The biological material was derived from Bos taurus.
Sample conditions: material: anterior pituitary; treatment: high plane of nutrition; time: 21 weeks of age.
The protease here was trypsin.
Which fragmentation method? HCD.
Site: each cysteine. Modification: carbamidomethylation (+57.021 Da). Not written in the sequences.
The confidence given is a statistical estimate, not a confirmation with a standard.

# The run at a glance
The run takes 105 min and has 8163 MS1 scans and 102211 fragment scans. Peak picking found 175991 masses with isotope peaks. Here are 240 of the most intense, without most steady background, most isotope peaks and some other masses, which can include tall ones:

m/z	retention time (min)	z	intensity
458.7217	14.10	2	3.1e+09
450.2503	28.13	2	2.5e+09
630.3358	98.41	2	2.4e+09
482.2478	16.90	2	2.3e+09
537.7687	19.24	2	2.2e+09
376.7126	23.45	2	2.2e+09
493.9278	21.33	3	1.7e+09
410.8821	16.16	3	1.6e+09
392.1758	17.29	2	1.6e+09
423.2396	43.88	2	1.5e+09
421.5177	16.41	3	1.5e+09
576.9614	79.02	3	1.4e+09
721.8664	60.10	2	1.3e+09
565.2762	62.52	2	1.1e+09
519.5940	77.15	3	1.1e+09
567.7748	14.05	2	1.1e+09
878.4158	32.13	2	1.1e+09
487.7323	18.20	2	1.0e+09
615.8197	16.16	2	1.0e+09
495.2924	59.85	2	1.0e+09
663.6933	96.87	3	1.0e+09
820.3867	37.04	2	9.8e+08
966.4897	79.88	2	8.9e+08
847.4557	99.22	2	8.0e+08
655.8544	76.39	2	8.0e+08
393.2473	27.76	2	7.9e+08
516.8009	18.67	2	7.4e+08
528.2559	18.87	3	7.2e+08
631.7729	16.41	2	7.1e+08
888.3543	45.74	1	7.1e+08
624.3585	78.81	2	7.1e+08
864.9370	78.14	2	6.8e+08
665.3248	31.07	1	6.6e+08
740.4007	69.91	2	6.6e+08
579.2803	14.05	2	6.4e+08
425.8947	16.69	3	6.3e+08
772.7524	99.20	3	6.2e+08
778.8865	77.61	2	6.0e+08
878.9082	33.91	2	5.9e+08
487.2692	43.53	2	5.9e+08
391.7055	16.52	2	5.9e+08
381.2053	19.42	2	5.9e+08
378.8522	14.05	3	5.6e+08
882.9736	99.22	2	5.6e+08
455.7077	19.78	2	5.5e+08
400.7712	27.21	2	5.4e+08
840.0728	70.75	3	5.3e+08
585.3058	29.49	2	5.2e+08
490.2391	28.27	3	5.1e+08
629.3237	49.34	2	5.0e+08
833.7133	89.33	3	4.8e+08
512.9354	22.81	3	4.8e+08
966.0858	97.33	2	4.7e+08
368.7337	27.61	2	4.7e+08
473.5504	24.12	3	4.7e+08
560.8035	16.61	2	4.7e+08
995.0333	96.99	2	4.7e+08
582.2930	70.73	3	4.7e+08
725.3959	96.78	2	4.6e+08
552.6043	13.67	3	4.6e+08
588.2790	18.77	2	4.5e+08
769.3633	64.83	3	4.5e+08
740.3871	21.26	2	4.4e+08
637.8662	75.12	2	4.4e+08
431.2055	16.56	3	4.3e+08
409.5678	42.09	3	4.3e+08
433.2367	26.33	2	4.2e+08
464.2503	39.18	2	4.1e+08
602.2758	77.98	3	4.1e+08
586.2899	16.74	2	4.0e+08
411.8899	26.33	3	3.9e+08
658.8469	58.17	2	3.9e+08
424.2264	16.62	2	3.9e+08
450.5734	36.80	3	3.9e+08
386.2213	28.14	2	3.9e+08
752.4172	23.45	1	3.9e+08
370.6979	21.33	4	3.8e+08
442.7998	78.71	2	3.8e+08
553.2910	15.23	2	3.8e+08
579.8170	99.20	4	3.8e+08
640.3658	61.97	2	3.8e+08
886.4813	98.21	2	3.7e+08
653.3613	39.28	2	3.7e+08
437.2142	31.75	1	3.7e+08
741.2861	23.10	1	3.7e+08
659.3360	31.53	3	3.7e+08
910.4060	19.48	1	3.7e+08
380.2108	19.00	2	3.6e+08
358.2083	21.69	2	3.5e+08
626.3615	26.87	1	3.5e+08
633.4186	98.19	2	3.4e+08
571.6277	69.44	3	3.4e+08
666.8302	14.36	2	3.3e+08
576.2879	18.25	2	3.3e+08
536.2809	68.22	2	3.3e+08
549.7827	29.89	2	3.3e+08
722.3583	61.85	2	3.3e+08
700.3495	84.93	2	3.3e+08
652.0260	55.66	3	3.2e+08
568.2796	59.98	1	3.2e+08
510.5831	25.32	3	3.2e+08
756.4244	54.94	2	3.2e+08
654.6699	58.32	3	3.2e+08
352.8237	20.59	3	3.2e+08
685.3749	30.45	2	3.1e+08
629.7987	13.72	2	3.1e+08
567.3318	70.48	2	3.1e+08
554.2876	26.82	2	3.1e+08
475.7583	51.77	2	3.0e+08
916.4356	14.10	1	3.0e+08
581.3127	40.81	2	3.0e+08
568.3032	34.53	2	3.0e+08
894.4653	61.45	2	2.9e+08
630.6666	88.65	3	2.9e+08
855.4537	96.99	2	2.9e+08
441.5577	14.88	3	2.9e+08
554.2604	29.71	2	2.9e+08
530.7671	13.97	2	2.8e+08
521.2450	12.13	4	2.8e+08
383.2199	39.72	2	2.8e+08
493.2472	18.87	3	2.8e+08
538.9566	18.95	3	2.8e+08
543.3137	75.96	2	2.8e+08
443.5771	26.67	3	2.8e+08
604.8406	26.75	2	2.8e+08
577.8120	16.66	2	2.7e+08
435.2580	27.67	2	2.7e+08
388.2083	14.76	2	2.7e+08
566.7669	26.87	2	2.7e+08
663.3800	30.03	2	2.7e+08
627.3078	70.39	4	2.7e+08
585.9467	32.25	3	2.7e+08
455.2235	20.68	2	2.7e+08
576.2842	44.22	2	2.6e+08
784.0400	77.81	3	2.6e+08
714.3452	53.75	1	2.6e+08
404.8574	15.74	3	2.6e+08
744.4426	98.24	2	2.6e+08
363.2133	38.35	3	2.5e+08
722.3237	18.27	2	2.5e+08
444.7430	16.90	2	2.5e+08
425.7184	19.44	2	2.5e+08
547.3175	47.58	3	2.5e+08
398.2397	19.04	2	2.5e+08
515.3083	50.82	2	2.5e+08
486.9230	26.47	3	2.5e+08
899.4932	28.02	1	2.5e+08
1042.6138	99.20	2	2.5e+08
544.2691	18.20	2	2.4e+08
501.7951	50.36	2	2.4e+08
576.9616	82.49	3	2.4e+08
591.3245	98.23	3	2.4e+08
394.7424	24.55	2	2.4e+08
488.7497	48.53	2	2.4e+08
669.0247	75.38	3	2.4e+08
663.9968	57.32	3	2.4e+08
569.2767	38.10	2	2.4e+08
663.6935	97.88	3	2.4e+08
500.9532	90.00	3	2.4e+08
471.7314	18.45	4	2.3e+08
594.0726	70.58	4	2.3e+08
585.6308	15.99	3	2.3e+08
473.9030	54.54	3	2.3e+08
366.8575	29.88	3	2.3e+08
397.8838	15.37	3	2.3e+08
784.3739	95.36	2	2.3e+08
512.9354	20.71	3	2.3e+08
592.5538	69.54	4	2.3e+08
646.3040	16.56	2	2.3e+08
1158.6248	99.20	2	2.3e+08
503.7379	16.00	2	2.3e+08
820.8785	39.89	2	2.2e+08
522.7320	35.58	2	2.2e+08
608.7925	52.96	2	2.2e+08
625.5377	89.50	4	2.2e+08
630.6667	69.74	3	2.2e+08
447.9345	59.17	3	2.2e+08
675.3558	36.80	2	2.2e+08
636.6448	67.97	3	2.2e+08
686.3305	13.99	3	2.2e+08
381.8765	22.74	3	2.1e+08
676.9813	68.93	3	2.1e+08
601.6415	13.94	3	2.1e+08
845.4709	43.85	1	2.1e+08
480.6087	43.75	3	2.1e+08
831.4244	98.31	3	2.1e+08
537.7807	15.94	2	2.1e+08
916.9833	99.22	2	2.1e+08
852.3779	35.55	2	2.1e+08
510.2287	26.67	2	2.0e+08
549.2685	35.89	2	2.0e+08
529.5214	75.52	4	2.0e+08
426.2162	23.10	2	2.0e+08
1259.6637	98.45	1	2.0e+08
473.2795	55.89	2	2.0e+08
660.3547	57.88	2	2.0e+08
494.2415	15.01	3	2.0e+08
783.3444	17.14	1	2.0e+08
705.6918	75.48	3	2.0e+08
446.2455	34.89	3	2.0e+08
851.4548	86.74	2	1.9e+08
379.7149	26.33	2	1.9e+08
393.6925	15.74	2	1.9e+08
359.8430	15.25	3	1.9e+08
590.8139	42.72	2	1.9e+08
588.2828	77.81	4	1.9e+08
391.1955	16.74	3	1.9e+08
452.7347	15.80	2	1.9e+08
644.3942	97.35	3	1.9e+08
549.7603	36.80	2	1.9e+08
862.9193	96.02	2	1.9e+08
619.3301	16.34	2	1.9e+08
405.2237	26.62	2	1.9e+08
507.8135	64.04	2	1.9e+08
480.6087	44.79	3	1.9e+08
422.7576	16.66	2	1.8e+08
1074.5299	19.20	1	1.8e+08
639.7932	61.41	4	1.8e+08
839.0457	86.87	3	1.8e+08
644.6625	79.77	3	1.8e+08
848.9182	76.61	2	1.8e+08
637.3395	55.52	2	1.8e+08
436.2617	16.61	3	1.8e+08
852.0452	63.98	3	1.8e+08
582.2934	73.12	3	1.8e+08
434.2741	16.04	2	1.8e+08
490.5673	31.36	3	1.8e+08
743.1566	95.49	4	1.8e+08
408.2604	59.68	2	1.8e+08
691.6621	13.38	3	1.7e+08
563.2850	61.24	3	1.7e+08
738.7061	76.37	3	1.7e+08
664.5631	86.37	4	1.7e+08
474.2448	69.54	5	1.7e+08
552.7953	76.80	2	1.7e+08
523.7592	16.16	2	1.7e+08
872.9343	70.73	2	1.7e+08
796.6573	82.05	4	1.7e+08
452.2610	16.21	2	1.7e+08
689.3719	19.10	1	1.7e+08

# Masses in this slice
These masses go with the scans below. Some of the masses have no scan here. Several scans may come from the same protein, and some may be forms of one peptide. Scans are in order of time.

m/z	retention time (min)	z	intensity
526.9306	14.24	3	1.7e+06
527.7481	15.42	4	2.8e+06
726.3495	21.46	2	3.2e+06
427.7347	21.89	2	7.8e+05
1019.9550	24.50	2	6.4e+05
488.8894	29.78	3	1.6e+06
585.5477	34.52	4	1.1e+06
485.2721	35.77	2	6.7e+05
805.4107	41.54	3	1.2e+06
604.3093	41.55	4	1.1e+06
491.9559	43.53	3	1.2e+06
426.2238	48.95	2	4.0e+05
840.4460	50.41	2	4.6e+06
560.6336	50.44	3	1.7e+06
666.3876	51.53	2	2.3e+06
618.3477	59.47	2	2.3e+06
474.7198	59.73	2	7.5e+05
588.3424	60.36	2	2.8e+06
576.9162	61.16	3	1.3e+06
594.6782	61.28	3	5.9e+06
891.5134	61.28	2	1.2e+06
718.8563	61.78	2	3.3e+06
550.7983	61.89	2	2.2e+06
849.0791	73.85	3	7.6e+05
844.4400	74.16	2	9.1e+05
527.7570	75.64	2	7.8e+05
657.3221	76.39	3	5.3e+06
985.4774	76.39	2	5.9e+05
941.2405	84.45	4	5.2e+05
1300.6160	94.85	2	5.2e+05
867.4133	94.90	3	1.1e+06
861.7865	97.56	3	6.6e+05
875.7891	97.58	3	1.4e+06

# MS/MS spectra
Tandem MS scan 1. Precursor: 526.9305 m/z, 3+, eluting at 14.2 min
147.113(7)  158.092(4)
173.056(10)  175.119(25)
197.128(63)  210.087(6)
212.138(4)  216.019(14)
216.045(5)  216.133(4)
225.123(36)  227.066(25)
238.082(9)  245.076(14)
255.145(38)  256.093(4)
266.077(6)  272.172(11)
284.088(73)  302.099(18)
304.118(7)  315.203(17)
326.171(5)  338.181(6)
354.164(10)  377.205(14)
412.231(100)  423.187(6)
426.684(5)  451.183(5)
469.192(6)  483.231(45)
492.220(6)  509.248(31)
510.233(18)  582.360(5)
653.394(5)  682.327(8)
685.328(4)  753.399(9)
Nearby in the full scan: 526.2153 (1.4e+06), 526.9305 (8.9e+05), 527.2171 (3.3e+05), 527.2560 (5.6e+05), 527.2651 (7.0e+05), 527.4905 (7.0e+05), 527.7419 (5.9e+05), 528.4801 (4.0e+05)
Top hit: SKAEDHEEAGPLPAK, probability 90%
Source protein: Transmembrane protein 59 (TMEM59, Q3T0Q2)
Peak annotations: y3 (315.203), y13²⁺ (682.327), y1 (147.113), y7 (653.394), y6 (582.360), b2 (216.133)

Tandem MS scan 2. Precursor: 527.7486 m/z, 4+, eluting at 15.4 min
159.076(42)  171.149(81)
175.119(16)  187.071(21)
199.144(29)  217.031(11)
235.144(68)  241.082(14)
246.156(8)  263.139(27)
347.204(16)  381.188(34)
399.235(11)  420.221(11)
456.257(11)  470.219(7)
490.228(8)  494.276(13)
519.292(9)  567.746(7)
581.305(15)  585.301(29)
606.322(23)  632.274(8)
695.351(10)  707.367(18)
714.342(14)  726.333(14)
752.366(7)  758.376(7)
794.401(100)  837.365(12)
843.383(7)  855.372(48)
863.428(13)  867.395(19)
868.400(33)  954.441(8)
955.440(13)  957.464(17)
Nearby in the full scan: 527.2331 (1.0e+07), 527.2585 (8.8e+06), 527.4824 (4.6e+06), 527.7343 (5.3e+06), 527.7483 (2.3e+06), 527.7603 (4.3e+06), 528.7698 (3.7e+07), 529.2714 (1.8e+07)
Top hit: KREDCSPEDKPYIDEAR, probability 90%
Source protein: Carboxymethylenebutenolidase homolog (CMBL, F1N2I5)
Peak annotations: b7-H2O (855.372), y5-H2O (585.301), b14²⁺ (867.395), y1 (175.119), y7 (863.428), y2 (246.156), y4 (490.228)
Looks chimeric with: DANGNSFATR [z=2] - b2 (187.071), y3 (347.204), y4 (494.276), y5 (581.305), y6 (695.351), y7 (752.366)

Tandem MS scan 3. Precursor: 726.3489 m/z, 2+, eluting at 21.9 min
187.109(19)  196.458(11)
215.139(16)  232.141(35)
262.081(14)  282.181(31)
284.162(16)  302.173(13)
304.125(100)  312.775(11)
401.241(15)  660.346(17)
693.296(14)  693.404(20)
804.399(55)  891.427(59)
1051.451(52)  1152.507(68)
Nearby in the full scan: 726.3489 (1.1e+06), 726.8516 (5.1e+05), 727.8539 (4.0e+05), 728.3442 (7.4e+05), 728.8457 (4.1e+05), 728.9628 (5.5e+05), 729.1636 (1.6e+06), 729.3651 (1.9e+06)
Top hit: VSITCSGSSNNIGR, probability 99%
Source protein: Ig-like domain-containing protein (G5E5V1)
Peak annotations: y11 (1152.507), y9 (891.427), y8 (804.399), y10 (1051.451), y2 (232.141), b3-H2O (282.181), b2 (187.109), y6 (660.346), internal-IT (215.139), internal-SIT-H2O (284.162), b4 (401.241), internal-SIT (302.173)

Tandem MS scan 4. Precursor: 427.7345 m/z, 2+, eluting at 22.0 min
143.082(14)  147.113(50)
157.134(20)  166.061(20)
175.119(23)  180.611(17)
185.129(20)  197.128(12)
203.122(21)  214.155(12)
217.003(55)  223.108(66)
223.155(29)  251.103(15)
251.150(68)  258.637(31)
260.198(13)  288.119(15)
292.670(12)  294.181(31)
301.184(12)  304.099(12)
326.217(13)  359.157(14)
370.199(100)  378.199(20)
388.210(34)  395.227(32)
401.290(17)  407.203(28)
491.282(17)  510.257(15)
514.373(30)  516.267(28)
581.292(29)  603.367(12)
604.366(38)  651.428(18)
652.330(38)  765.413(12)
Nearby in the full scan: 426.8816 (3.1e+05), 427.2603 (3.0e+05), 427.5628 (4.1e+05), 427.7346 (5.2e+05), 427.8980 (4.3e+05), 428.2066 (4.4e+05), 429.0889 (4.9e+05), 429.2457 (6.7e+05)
Top hit: SYILSGSK, probability 95%
Source protein: Glutaryl-CoA dehydrogenase, mitochondrial (GCDH, Q2KHZ9)
Peak annotations: a2 (223.108), y1 (147.113), y6 (604.366), y4 (378.199), y5 (491.282), b2 (251.103)

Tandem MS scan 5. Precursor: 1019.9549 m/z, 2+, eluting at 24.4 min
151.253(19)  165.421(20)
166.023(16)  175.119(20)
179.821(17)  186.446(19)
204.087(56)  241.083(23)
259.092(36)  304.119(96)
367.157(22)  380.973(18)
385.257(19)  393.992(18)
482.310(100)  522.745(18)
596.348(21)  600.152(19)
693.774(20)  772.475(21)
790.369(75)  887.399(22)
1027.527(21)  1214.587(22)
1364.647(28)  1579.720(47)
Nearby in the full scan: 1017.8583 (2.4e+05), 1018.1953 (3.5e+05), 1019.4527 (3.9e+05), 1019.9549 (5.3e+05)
Top hit: EAEEPGPDGESSQENPPLR via the M+1 peak, probability 85%
Source protein: MAP kinase-activating death domain protein (MADD, A0AAA9S059)
Peak annotations: y4 (482.310), y15²⁺ (790.369), y15 (1579.720), y5 (596.348), y9 (1027.527), y1 (175.119), y3 (385.257)

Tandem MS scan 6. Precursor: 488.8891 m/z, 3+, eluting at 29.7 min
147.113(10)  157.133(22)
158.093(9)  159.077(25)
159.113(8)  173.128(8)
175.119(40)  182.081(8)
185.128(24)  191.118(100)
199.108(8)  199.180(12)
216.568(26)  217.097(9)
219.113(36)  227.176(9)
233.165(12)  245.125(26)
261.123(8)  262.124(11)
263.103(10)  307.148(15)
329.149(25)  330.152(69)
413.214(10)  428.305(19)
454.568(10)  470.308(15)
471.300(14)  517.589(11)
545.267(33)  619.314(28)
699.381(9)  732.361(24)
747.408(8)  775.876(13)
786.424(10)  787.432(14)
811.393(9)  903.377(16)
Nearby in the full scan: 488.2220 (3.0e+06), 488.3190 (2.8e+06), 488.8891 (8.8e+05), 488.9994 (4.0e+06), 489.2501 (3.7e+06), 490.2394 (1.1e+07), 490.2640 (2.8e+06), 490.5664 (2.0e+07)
Top hit: FDSVLGDTASCHR, probability 35%
Source protein: Transmembrane protein 59 (TMEM59, Q3T0Q2), if the peptide is right
Peak annotations: y1 (175.119), b6 (619.314), y8 (903.377), b2 (263.103), y1-NH3 (158.093)

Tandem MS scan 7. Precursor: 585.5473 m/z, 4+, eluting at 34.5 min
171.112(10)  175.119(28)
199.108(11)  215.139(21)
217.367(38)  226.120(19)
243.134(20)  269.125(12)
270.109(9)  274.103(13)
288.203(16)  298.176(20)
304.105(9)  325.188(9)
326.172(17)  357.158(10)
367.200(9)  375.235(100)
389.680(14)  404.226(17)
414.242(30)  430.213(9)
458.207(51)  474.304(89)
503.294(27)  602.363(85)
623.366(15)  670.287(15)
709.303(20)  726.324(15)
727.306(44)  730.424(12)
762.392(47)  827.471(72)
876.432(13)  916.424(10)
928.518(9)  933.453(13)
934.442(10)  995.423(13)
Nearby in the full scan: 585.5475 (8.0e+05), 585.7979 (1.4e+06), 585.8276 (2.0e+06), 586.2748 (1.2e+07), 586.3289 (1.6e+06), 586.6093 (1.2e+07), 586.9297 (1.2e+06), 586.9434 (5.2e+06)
Top hit: SADFQTNACVTAARPVPQHIR, probability 60%
Source protein: Arsenite methyltransferase (AS3MT, Q58DQ0), if the peptide is right
Peak annotations: y1 (175.119), y2 (288.203), y11²⁺ (623.366), b3 (274.103)
Looks chimeric with: ELTPQVVSAAR [z=2] - b2 (243.134), y4 (404.226), y5 (503.294), y6 (602.363), y7 (730.424), y8 (827.471), y9 (928.518)

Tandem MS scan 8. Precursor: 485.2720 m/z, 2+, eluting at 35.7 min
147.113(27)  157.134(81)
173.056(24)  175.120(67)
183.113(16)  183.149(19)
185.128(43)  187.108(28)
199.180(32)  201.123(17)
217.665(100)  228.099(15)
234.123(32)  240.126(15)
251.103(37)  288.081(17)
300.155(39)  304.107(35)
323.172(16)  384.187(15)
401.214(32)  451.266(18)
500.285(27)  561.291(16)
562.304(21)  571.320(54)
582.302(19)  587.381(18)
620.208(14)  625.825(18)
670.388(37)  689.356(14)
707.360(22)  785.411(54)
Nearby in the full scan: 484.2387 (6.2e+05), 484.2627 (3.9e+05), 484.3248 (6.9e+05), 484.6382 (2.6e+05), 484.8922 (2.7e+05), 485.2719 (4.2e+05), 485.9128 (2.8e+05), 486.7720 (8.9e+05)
Top hit: ALDVAVPER, probability 99%
Source protein: Fibronectin type III and SPRY domain containing 1 like (FSD1L, A0AAA9SRD6)
Peak annotations: a2 (157.134), y1 (175.120), y7 (785.411), y5 (571.320), b2 (185.128), b3 (300.155), y6 (670.388), y3 (401.214), y4 (500.285), y3-NH3 (384.187)

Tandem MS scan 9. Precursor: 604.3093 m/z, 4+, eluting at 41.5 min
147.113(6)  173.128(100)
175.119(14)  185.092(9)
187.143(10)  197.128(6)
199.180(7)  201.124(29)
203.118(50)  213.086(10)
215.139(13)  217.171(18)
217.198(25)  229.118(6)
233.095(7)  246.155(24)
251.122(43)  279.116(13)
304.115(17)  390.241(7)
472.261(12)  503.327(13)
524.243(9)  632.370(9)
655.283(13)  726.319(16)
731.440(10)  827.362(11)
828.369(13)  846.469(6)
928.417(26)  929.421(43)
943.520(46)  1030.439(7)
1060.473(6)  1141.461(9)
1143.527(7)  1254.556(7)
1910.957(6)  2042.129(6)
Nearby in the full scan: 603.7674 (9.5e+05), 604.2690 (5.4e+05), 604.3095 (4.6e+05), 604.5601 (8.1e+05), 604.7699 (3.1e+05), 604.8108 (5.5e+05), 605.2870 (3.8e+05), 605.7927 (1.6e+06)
Top hit: TVQSEDEARQDVIPDVEISRK, probability 90%
Source protein: MAP kinase-activating death domain protein (MADD, A0AAA9S059)
Peak annotations: a2 (173.128), y8 (943.520), b2 (201.124), y4 (503.327), y8²⁺ (472.261), y6 (731.440), y5 (632.370), y3 (390.241), y1 (147.113), y7 (846.469)
Looks chimeric with: FMTTAMYDAR [z=2] - y1 (175.119), y2 (246.155), b2 (279.116), y4 (524.243), y5 (655.283), y6 (726.319), y8 (928.417)

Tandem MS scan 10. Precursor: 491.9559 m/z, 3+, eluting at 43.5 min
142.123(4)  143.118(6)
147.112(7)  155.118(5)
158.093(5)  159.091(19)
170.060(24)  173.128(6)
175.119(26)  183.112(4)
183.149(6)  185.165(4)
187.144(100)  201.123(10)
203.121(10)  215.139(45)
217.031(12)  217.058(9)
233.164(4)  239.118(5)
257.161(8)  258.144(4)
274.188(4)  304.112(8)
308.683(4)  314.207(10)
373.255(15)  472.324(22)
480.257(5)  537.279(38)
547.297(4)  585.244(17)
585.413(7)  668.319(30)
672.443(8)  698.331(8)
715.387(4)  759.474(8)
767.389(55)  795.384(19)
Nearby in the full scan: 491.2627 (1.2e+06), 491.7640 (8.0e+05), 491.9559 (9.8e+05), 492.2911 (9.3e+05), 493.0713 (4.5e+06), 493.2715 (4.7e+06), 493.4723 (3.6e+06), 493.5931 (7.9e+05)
Top hit: LNRYPASSLVVVR, probability 99%
Source protein: Transmembrane protein 59 (TMEM59, Q3T0Q2)
Peak annotations: y1 (175.119), y4 (472.324), y3 (373.255), y2-NH3 (257.161), y7 (759.474), y6 (672.443), y5 (585.413), y1-NH3 (158.093), y2 (274.188), b6 (715.387), b4 (547.297)

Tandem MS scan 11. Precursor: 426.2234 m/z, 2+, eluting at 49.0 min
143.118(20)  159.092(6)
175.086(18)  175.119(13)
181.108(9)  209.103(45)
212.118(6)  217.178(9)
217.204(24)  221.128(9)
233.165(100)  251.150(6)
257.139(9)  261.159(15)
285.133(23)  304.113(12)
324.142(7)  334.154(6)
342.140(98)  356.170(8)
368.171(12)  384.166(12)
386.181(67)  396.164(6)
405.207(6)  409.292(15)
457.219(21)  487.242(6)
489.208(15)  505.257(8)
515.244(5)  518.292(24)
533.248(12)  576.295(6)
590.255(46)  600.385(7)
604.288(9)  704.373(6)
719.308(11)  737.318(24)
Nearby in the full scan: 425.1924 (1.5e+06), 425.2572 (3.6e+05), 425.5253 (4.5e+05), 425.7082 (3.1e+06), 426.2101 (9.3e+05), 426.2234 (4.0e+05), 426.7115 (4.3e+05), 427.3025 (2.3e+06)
Top hit: unidentified

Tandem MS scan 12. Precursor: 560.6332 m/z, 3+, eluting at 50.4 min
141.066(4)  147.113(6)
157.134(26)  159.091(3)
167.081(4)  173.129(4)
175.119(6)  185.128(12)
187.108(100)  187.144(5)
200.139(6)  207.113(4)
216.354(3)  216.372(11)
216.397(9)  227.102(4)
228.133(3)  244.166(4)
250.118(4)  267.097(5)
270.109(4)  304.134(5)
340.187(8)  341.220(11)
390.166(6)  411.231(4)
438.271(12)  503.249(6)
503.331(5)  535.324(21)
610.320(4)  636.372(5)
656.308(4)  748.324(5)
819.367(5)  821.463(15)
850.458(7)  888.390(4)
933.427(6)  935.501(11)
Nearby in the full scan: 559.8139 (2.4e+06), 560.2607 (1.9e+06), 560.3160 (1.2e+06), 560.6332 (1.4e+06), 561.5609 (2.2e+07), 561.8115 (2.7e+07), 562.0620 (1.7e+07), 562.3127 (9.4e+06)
Top hit: ADTASALTVDVTPPPPK, probability 90%
Source protein: Golgi reassembly stacking protein 2 (GORASP2, A0A3Q1MS08)
Peak annotations: y5 (535.324), y4 (438.271), y3 (341.220), y8 (850.458), y1 (147.113), y6 (636.372), y2 (244.166), b3-H2O (270.109)

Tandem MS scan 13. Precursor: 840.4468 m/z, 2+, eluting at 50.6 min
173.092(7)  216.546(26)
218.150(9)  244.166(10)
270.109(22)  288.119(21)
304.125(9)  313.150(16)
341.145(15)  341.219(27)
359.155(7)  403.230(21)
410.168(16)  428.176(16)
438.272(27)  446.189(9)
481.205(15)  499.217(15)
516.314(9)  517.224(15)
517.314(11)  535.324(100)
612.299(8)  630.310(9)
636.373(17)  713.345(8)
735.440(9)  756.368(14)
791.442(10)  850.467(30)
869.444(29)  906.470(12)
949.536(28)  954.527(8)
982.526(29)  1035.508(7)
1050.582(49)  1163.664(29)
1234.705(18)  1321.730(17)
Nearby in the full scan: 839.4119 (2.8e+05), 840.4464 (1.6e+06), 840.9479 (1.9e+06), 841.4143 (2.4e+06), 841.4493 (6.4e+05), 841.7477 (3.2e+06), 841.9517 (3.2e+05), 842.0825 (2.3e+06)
The same neutral mass as scan 12, at another charge and at about the same time. Recurring here: scan 12's y2, y3, y4, y5, y6 and y8.
Top hit: ADTASALTVDVTPPPPK, probability 99%
Source protein: Golgi reassembly stacking protein 2 (GORASP2, A0A3Q1MS08)
Peak annotations: y5 (535.324), y10 (1050.582), y8 (850.467), y11 (1163.664), y9 (949.536), y3 (341.219), y4 (438.272), b3-H2O (270.109), b3 (288.119), y12 (1234.705), y13 (1321.730), y6 (636.373), b5-H2O (428.176), b4-H2O (341.145), b6 (517.224), b6-H2O (499.217), y2 (244.166), b7 (630.310), b5 (446.189), y7 (735.440), b7-H2O (612.299), b8-H2O (713.345), b4 (359.155), internal-TA (173.092)
Looks chimeric with: TSRPENAIIYNNNEDFQIGQAK [z=3] - y2 (218.150), y4 (403.230), y5 (516.314), b7 (756.368), y7 (791.442), b8 (869.444), y8 (906.470), b9 (982.526), y9 (1035.508)

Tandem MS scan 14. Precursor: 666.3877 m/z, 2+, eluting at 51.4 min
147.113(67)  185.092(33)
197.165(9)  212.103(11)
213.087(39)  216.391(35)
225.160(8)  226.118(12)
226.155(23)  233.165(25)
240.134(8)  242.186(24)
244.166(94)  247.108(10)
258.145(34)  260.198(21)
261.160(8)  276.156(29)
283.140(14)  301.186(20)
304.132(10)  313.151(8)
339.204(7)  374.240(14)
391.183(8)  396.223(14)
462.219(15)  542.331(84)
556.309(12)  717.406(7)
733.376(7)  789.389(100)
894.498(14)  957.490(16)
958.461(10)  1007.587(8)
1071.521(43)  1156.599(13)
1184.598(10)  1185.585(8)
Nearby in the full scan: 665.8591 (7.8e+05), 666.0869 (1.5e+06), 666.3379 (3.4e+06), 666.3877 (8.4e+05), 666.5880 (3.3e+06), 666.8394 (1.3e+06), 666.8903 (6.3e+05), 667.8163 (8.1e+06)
Top hit: VPQLGPLAPSAPGK, probability 85%
Source protein: MAP kinase-activating death domain protein (MADD, A0AAA9S059)
Peak annotations: y1 (147.113), y3 (301.186), y10 (894.498), y6 (556.309), y11 (1007.587)

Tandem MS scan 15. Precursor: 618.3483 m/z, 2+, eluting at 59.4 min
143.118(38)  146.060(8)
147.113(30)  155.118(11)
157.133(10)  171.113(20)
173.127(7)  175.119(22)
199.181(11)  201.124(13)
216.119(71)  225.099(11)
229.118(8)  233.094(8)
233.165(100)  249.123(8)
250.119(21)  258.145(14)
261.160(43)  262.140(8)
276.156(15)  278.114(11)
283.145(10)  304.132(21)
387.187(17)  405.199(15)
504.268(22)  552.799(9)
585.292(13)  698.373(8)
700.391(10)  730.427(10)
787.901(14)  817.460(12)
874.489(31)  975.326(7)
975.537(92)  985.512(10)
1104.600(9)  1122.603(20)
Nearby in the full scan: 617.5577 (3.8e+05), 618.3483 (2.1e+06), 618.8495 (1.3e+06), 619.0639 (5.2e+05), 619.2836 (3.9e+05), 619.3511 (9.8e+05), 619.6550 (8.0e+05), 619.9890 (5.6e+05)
Top hit: IFTGSLLVEEK, probability 99%
Source protein: MAP kinase-activating death domain protein (MADD, A0AAA9S059)
Peak annotations: a2 (233.165), y9 (975.537), b2 (261.160), y8 (874.489), y1 (147.113), y4 (504.268), y10 (1122.603), y3-H2O (387.187), y2 (276.156), y3 (405.199), y2-H2O (258.145), internal-SL (201.124), y7 (817.460), y10-H2O²⁺ (552.799), y10-H2O (1104.600), internal-VE (229.118), internal-FT (249.123), internal-SL-CO (173.127)

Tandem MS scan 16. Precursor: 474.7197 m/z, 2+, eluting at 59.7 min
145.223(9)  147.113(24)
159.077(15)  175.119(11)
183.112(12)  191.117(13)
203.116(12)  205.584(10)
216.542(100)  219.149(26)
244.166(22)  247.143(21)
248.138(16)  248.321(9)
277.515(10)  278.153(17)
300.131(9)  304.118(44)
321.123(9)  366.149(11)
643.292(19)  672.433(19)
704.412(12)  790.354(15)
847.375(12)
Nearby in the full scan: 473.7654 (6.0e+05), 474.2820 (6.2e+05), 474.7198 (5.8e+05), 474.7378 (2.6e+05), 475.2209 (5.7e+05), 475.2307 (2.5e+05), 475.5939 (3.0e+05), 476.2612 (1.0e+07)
Top hit: TGFSMFMK, probability 99%
Source protein: Sec1 family domain containing 2 (SCFD2, A0JN38)
Peak annotations: y1 (147.113), y5 (643.292), y2 (278.153), b2 (159.077), y6 (790.354), y7 (847.375), internal-FSM (366.149)

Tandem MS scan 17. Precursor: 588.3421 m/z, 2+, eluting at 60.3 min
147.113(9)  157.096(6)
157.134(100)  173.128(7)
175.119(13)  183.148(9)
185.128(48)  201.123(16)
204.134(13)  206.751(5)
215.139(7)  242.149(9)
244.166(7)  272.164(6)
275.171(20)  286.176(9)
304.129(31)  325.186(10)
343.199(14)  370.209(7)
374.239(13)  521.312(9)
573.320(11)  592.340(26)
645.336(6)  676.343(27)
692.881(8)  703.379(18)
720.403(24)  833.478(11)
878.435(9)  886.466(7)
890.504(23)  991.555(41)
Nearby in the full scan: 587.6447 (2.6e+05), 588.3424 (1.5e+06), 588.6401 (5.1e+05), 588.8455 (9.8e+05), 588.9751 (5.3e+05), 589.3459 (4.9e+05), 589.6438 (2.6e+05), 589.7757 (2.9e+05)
Top hit: AITGIQAFVAGK, probability 99%
Source protein: Glutaryl-CoA dehydrogenase, mitochondrial (GCDH, Q2KHZ9)
Peak annotations: a2 (157.134), b2 (185.128), y10 (991.555), y6 (592.340), y7 (720.403), y9 (890.504), y3 (275.171), y7-NH3 (703.379), b4 (343.199), y2 (204.134), y4 (374.239), y8 (833.478), b4-H2O (325.186), b3 (286.176), y1 (147.113), y5 (521.312), internal-IQ (242.149), internal-IT (215.139), internal-GIQA (370.209)

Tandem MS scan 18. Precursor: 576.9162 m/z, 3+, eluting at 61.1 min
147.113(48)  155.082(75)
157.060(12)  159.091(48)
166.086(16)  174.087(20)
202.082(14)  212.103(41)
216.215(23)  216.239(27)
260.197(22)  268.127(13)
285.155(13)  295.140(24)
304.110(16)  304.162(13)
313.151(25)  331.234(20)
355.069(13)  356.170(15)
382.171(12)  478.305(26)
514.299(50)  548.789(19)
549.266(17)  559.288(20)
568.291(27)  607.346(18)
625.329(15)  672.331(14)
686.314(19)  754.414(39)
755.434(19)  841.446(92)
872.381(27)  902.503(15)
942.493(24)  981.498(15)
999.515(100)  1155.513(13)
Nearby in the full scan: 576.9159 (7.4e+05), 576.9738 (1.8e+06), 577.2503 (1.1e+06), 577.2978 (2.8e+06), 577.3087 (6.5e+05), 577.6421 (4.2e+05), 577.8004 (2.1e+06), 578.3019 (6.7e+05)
Top hit: NSWGEPWGEHGWMR, probability 90%
Source protein: Cathepsin Z (CTSZ, P05689)
Peak annotations: immonium W (159.091), y7 (872.381), a2 (174.087), y5 (686.314), b2 (202.082), y9 (1155.513)
Looks chimeric with: GPGTSFEFALK [z=2] - y1 (147.113), b2 (155.082), b3 (212.103), y2 (260.197), b4 (313.151), y3 (331.234), y4 (478.305), y5 (607.346), y6 (754.414), y7 (841.446), y8 (942.493), y9 (999.515)

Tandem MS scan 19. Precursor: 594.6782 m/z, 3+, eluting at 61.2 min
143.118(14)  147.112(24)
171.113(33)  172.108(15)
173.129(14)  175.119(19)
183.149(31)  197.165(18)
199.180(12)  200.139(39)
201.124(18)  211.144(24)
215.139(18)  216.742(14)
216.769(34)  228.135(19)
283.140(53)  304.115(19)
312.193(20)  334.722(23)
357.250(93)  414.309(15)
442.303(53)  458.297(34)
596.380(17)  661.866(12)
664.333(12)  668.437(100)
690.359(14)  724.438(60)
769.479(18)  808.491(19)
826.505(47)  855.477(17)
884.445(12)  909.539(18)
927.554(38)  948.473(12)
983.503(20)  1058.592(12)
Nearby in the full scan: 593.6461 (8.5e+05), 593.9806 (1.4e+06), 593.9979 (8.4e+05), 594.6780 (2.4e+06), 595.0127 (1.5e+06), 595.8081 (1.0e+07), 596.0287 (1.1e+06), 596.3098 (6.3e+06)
Top hit: KISLPGQMTGTPITPLK, probability 99%
Source protein: Golgi reassembly stacking protein 2 (GORASP2, A0A3Q1MS08)
Peak annotations: y6 (668.437), y3 (357.250), b7 (724.438), internal-PGQ (283.140), b4 (442.303), y8 (826.505), y9 (927.554), y4 (458.297), internal-LP-CO (183.149), y1 (147.112), internal-LP (211.144), y6²⁺ (334.722), b3-NH3 (312.193), y8-H2O (808.491), y9-H2O (909.539), y7 (769.479), internal-IS (201.124), internal-IT (215.139), b6 (596.380), b8 (855.477), a4 (414.309), internal-IS-CO (173.129), y13-H2O²⁺ (661.866), y10 (1058.592)

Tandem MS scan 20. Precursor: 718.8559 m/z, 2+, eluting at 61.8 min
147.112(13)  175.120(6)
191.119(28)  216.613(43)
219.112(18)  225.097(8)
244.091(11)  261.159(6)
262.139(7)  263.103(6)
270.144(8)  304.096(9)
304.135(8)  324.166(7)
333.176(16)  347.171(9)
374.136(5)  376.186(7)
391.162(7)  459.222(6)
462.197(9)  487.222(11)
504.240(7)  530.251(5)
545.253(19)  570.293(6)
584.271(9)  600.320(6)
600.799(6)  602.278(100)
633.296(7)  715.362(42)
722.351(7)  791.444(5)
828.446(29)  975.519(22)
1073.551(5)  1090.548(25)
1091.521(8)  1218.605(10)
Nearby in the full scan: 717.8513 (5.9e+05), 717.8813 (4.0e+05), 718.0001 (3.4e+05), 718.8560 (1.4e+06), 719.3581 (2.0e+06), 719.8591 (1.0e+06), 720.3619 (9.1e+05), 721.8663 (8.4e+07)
Top hit: FAQDFLIGPDGEK, probability 99%
Source protein: Arsenite methyltransferase (AS3MT, Q58DQ0)
Peak annotations: y6 (602.278), y7 (715.362), y8 (828.446), a2 (191.119), y10 (1090.548), y9 (975.519), y5 (545.253), b2 (219.112), y3 (333.176), y1 (147.112), internal-QD (244.091), y11 (1218.605), b4 (462.197), b3 (347.171), y6-H2O (584.271), internal-DFL (376.186), internal-QDF (391.162), b6 (722.351), y11-H2O²⁺ (600.799), internal-DF (263.103), internal-FL (261.159)

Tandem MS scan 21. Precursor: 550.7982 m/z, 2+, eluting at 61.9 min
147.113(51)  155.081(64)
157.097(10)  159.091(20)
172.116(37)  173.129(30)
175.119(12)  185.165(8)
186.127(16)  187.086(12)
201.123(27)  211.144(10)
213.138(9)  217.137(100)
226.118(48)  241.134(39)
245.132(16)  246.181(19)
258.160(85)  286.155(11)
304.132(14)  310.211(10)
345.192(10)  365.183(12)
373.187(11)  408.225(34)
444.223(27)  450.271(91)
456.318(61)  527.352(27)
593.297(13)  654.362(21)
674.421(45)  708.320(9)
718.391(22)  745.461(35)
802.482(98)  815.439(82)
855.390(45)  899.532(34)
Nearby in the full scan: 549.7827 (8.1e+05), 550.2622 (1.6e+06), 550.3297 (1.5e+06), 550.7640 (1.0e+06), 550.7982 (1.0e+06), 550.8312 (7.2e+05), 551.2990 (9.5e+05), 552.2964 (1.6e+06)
Top hit: WVPGLSQWK, probability 90%
Source protein: tRNA (cytosine(34)-C(5))-methyltransferase (NSUN2, A0AAA9SZ98)
Peak annotations: a2 (258.160), y7 (815.439), y1 (147.113), y7²⁺ (408.225), y3-NH3 (444.223), y6 (718.391), immonium W (159.091), b2 (286.155)
Looks chimeric with: ISPGAFAPLVK [z=2] - b2 (201.123), y2 (246.181), y4 (456.318), y5 (527.352), y6 (674.421), y7 (745.461), y8 (802.482), y9 (899.532)

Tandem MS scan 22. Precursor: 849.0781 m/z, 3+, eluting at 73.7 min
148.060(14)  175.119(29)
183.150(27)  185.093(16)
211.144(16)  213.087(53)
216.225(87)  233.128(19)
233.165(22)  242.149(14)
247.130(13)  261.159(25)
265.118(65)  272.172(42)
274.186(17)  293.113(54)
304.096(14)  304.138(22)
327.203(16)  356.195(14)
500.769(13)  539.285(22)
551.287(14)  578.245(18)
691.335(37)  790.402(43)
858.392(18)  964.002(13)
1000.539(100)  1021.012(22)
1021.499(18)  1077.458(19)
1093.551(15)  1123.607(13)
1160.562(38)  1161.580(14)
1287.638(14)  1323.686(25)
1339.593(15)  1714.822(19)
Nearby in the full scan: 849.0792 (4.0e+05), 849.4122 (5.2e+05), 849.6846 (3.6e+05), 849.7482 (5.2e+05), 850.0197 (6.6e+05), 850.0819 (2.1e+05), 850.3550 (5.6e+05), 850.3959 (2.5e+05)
Top hit: YEPDPTKPDTLQCPIVLCGWR, probability 90%
Source protein: tRNA (cytosine(34)-C(5))-methyltransferase (NSUN2, A0AAA9SZ98)
Peak annotations: y8 (1000.539), a2 (265.118), b2 (293.113), internal-PD (213.087), y6 (790.402), y9 (1160.562), y5 (691.335), y1 (175.119), internal-PI-CO (183.150), y17²⁺ (1021.012), y14 (1714.822), y4 (578.245), internal-PTK (327.203), internal-PD-CO (185.093), internal-PI (211.144), internal-LQ (242.149), y8²⁺ (500.769)

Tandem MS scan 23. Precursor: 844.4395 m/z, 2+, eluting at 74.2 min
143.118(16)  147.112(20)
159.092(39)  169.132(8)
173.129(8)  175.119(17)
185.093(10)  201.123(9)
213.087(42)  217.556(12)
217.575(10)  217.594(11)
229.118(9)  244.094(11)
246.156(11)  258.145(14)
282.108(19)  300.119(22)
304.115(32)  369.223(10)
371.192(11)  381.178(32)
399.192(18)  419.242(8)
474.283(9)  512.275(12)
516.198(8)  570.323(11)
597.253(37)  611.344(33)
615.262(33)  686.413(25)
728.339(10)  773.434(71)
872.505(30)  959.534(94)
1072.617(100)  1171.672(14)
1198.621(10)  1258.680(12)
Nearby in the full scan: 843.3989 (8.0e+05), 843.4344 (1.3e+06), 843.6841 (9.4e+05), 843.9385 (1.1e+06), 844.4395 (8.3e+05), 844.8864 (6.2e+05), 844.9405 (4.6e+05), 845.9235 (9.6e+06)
Top hit: TDPDSVISVSPAVMIR via the M+1 peak, probability 99%
Source protein: MAP kinase-activating death domain protein (MADD, A0AAA9S059)
Peak annotations: y10 (1072.617), y9 (959.534), y7 (773.434), internal-DP (213.087), b6-H2O (597.253), b6 (615.262), y8 (872.505), internal-PDS (300.119), internal-PDS-H2O (282.108), y1 (175.119), y11 (1171.672), internal-PDSVI (512.275), internal-SVSP (371.192), internal-SP (185.093), b7 (728.339), internal-IS (201.123), y3 (419.242), b5 (516.198), internal-IS-CO (173.129)

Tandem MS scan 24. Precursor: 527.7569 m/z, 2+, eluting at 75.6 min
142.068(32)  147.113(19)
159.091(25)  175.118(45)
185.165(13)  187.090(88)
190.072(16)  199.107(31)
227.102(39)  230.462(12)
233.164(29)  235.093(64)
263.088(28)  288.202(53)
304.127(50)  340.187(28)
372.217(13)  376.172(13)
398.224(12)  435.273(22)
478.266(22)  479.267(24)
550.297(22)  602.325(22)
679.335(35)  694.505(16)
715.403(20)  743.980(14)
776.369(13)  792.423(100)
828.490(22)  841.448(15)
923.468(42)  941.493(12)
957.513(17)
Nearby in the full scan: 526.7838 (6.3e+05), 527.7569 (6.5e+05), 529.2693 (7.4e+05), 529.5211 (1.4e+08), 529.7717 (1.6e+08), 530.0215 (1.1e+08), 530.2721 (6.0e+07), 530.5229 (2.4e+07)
Top hit: MMLEDFIR, probability 99%
Source protein: IQ motif and SEC7 domain-containing protein 3 (IQSEC3, G5E5L9)
Peak annotations: y6 (792.423), a2 (235.093), y2 (288.202), y1 (175.118), y7 (923.468), y5 (679.335), b2 (263.088), y4 (550.297), y3 (435.273), b3 (376.172)

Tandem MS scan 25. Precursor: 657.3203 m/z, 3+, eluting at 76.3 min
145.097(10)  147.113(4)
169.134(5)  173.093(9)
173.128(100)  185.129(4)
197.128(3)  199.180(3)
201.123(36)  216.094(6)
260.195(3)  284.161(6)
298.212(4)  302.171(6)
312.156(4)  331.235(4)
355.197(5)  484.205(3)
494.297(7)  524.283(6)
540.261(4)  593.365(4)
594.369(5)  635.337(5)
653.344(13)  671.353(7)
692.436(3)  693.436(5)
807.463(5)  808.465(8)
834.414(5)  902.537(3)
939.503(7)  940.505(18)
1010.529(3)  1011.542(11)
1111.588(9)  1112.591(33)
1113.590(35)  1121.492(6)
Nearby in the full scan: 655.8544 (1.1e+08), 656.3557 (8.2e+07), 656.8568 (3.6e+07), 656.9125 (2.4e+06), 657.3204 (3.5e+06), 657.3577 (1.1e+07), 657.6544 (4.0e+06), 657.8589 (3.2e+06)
Top hit: IHGMTIPVDGDYFTFTR, probability 90%
Source protein: Aldehyde dehydrogenase 1 family member A2 (ALDH1A2, G3X6U1)
Peak annotations: b6 (653.344), y5 (671.353), y9 (1121.492), y4 (524.283), y6 (834.414), b6-H2O (635.337), b5 (540.261)
Looks chimeric with: TVTAMDVVYALK [z=2] - y1 (147.113), b2 (201.123), y2 (260.195), b3 (302.171), y3 (331.235), y4 (494.297), y5 (593.365), y6 (692.436), y7 (807.463)

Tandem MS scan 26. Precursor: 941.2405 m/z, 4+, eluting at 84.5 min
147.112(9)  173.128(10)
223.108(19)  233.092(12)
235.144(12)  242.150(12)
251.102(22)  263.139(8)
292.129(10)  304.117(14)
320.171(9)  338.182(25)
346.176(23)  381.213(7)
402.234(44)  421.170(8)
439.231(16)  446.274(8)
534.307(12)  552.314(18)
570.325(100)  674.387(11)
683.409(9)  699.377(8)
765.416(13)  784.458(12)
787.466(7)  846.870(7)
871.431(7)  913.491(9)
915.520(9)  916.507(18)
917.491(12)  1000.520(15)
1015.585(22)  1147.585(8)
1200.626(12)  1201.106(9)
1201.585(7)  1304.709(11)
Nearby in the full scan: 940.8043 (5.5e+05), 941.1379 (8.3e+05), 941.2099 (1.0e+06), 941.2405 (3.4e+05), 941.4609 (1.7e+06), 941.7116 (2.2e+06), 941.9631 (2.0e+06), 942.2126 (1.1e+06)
Top hit: YVLEDEPKEEETEQIVIIGNKPVETIGFDSVIK via the M+1 peak, probability 60%
Source protein: Tubulin-specific chaperone E (TBCE, Q32KS0), if the peptide is right
Peak annotations: y7 (765.416), a2 (235.144), y12 (1304.709), y17²⁺ (915.520), y1 (147.112), b2 (263.139)

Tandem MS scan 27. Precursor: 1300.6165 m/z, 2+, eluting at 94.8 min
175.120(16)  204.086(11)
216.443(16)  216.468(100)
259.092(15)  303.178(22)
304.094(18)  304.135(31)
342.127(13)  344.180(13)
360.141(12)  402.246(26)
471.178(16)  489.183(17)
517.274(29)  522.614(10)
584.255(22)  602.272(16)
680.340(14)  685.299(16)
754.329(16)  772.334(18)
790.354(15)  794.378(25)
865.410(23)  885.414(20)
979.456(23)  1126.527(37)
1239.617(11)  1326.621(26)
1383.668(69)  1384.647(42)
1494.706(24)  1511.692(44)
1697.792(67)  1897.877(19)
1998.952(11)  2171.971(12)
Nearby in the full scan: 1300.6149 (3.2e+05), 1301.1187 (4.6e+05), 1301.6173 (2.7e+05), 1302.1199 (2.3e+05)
Top hit: ETEEITSLWQGSLFNANYDVQR, probability 99%
Source protein: LRP chaperone MESD (MESD, Q3T0U1)
Peak annotations: y12 (1383.668), y14 (1697.792), y9 (1126.527), y4 (517.274), y3 (402.246), y11 (1326.621), y6 (794.378), y13-NH3 (1494.706), y7 (865.410), y8 (979.456), y2 (303.178), b5-H2O (584.255), b8-H2O (885.414), b7-H2O (772.334), b4 (489.183), b5 (602.272), b6-H2O (685.299), b4-H2O (471.178), y1 (175.120), b7 (790.354), internal-EE (259.092), y5 (680.340), internal-EIT (344.180), b3-H2O (342.127), b3 (360.141), y17 (1998.952), y10 (1239.617)

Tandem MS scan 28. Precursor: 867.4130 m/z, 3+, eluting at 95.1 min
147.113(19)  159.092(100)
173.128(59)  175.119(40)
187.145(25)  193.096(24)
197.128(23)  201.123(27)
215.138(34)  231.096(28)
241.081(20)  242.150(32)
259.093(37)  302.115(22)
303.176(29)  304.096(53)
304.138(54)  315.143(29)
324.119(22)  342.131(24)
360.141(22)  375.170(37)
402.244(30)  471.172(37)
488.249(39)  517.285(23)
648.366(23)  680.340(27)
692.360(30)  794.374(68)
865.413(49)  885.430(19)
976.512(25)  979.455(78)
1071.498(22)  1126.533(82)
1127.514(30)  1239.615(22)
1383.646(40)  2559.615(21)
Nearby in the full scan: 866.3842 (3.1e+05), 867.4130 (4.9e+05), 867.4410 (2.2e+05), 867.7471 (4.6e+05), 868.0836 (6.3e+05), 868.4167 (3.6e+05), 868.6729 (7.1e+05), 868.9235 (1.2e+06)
Same neutral mass as scan 27, in a different charge state and at about the same time. Shared peaks include that scan's y3, y5, y6, y7, y8, y9, y10 and y12.
Top hit: ETEEITSLWQGSLFNANYDVQR, probability 99%
Source protein: LRP chaperone MESD (MESD, Q3T0U1)
Peak annotations: immonium W (159.092), y9 (1126.533), y8 (979.455), y6 (794.374), internal-SL-CO (173.128), y7 (865.413), y1 (175.119), y12 (1383.646), internal-TSLW (488.249), b4-H2O (471.172), internal-EE (259.093), internal-IT (215.138), y3 (402.244), y2 (303.176), internal-WQ (315.143), b2 (231.096), y5 (680.340), internal-SL (201.123), internal-IT-CO (187.145), b3-H2O (342.131), internal-IT-H2O (197.128), b3 (360.141), b9-H2O (1071.498), y10 (1239.615), internal-EE-H2O (241.081), b8-H2O (885.430)

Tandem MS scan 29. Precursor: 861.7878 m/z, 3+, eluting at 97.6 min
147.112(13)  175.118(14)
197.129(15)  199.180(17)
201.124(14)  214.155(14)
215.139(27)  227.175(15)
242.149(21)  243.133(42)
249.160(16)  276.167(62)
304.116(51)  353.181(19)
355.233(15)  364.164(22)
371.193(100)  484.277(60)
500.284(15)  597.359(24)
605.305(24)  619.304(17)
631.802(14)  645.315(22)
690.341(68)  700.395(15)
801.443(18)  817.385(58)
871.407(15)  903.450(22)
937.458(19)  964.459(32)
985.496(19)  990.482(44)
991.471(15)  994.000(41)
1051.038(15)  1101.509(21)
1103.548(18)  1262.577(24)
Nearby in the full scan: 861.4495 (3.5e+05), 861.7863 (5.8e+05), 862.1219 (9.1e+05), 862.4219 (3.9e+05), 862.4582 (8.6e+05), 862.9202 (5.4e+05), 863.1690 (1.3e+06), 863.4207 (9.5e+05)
Top hit: LEQLILSDIGISSIHFPDAGIGCK, probability 90%
Source protein: Tubulin-specific chaperone E (TBCE, Q32KS0)
Peak annotations: b3 (371.193), b4 (484.277), y8 (817.385), b2 (243.133), y19²⁺ (994.000), y9 (964.459), a2 (215.139), y6 (605.305), b5 (597.359), y3 (364.164), y10 (1101.509), internal-QL (242.149), y18²⁺ (937.458), b3-H2O (353.181), b15-H2O²⁺ (801.443), internal-LI-CO (199.180), internal-LI (227.175), internal-QLI (355.233), internal-LS (201.124), internal-QL-CO (214.155), y1 (147.112)

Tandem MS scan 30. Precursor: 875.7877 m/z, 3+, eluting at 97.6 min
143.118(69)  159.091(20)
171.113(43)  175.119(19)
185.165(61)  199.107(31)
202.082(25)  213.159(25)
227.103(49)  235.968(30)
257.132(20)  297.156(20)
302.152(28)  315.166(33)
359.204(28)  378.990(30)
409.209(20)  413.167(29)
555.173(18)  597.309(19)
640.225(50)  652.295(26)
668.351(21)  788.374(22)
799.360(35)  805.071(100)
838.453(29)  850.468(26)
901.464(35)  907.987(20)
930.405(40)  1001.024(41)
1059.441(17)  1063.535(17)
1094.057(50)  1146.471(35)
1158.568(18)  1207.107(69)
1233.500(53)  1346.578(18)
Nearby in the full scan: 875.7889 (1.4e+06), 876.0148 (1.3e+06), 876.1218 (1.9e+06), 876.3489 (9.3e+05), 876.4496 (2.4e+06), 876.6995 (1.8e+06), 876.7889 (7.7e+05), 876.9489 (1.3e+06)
Top hit: IVPEGEWDQFMGALREPLPATLR, probability 90%
Source protein: tRNA (cytosine(34)-C(5))-methyltransferase (NSUN2, A0AAA9SZ98)
Peak annotations: y21³⁺ (805.071), y21²⁺ (1207.107), a2 (185.165), y19²⁺ (1094.057), y17²⁺ (1001.024), internal-PEGE (413.167), y15²⁺ (850.468), b2 (213.159), y16²⁺ (907.987), immonium W (159.091), y1 (175.119), y20²⁺ (1158.568)
Looks chimeric with: NSILQGSVHTGFSLLVQGHMEELWGLATHPSR [z=4] - b2 (202.082), b3 (315.166), y3 (359.204), y5 (597.309), y6 (668.351), y8 (838.453)

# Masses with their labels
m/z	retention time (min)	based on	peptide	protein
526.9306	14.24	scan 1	SKAEDHEEAGPLPAK	TMEM59
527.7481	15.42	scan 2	KREDCSPEDKPYIDEAR	CMBL
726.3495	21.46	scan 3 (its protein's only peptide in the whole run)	VSITCSGSSNNIGR	Ig-like domain-containing protein (G5E5V1) (rests on one peptide)
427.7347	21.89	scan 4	SYILSGSK	GCDH
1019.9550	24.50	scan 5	EAEEPGPDGESSQENPPLR via the M+1 peak	MADD
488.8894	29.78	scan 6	FDSVLGDTASCHR (only a guess)	TMEM59, if the peptide is right
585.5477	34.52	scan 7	SADFQTNACVTAARPVPQHIR (uncertain)	AS3MT, if the peptide is right
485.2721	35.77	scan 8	ALDVAVPER	FSD1L
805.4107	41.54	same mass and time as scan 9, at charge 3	TVQSEDEARQDVIPDVEISRK	MADD
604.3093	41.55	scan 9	TVQSEDEARQDVIPDVEISRK	MADD
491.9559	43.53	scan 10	LNRYPASSLVVVR	TMEM59
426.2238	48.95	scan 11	unassigned	-
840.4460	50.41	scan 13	ADTASALTVDVTPPPPK	GORASP2
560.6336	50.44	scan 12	ADTASALTVDVTPPPPK	GORASP2
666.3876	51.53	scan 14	VPQLGPLAPSAPGK	MADD
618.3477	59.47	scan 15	IFTGSLLVEEK	MADD
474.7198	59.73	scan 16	TGFSMFMK	SCFD2
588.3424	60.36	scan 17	AITGIQAFVAGK	GCDH
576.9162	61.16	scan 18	NSWGEPWGEHGWMR	CTSZ
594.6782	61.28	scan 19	KISLPGQMTGTPITPLK	GORASP2
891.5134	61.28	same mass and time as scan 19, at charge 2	KISLPGQMTGTPITPLK	GORASP2
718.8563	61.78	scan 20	FAQDFLIGPDGEK	AS3MT
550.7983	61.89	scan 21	WVPGLSQWK	NSUN2
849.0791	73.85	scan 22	YEPDPTKPDTLQCPIVLCGWR	NSUN2
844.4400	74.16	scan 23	TDPDSVISVSPAVMIR via the M+1 peak	MADD
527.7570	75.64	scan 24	MMLEDFIR	IQSEC3
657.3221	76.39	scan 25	IHGMTIPVDGDYFTFTR	ALDH1A2
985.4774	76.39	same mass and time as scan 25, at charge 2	IHGMTIPVDGDYFTFTR	ALDH1A2
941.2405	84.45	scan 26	YVLEDEPKEEETEQIVIIGNKPVETIGFDSVIK via the M+1 peak (uncertain)	TBCE, if the peptide is right
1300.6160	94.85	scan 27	ETEEITSLWQGSLFNANYDVQR	MESD
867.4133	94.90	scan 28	ETEEITSLWQGSLFNANYDVQR	MESD
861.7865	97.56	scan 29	LEQLILSDIGISSIHFPDAGIGCK	TBCE
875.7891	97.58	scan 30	IVPEGEWDQFMGALREPLPATLR	NSUN2

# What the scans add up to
- Scans 1 and 10: 2 peptides of Transmembrane protein 59 (TMEM59, Q3T0Q2). These scans cover residues 288-315 of its 323 residues. Scan 6 may belong here too.
- Scans 4 and 17: 2 peptides of Glutaryl-CoA dehydrogenase, mitochondrial (GCDH, Q2KHZ9). These scans cover residues 203-210 and 427-438 of its 438 residues.
- Scans 5, 9, 14, 15 and 23: 5 peptides of MAP kinase-activating death domain protein (MADD, A0AAA9S059). These scans cover residues 226-236, 681-699, 985-1005, 1087-1100 and 1173-1188 of its 1649 residues.
- Scans 12, 13 and 19: 2 peptides of Golgi reassembly stacking protein 2 (GORASP2, A0A3Q1MS08). These scans cover residues 241-257 and 434-450 of its 484 residues.
- Scans 21, 22 and 30: 3 peptides of tRNA (cytosine(34)-C(5))-methyltransferase (NSUN2, A0AAA9SZ98). These scans cover residues 56-78, 356-364 and 660-680 of its 777 residues.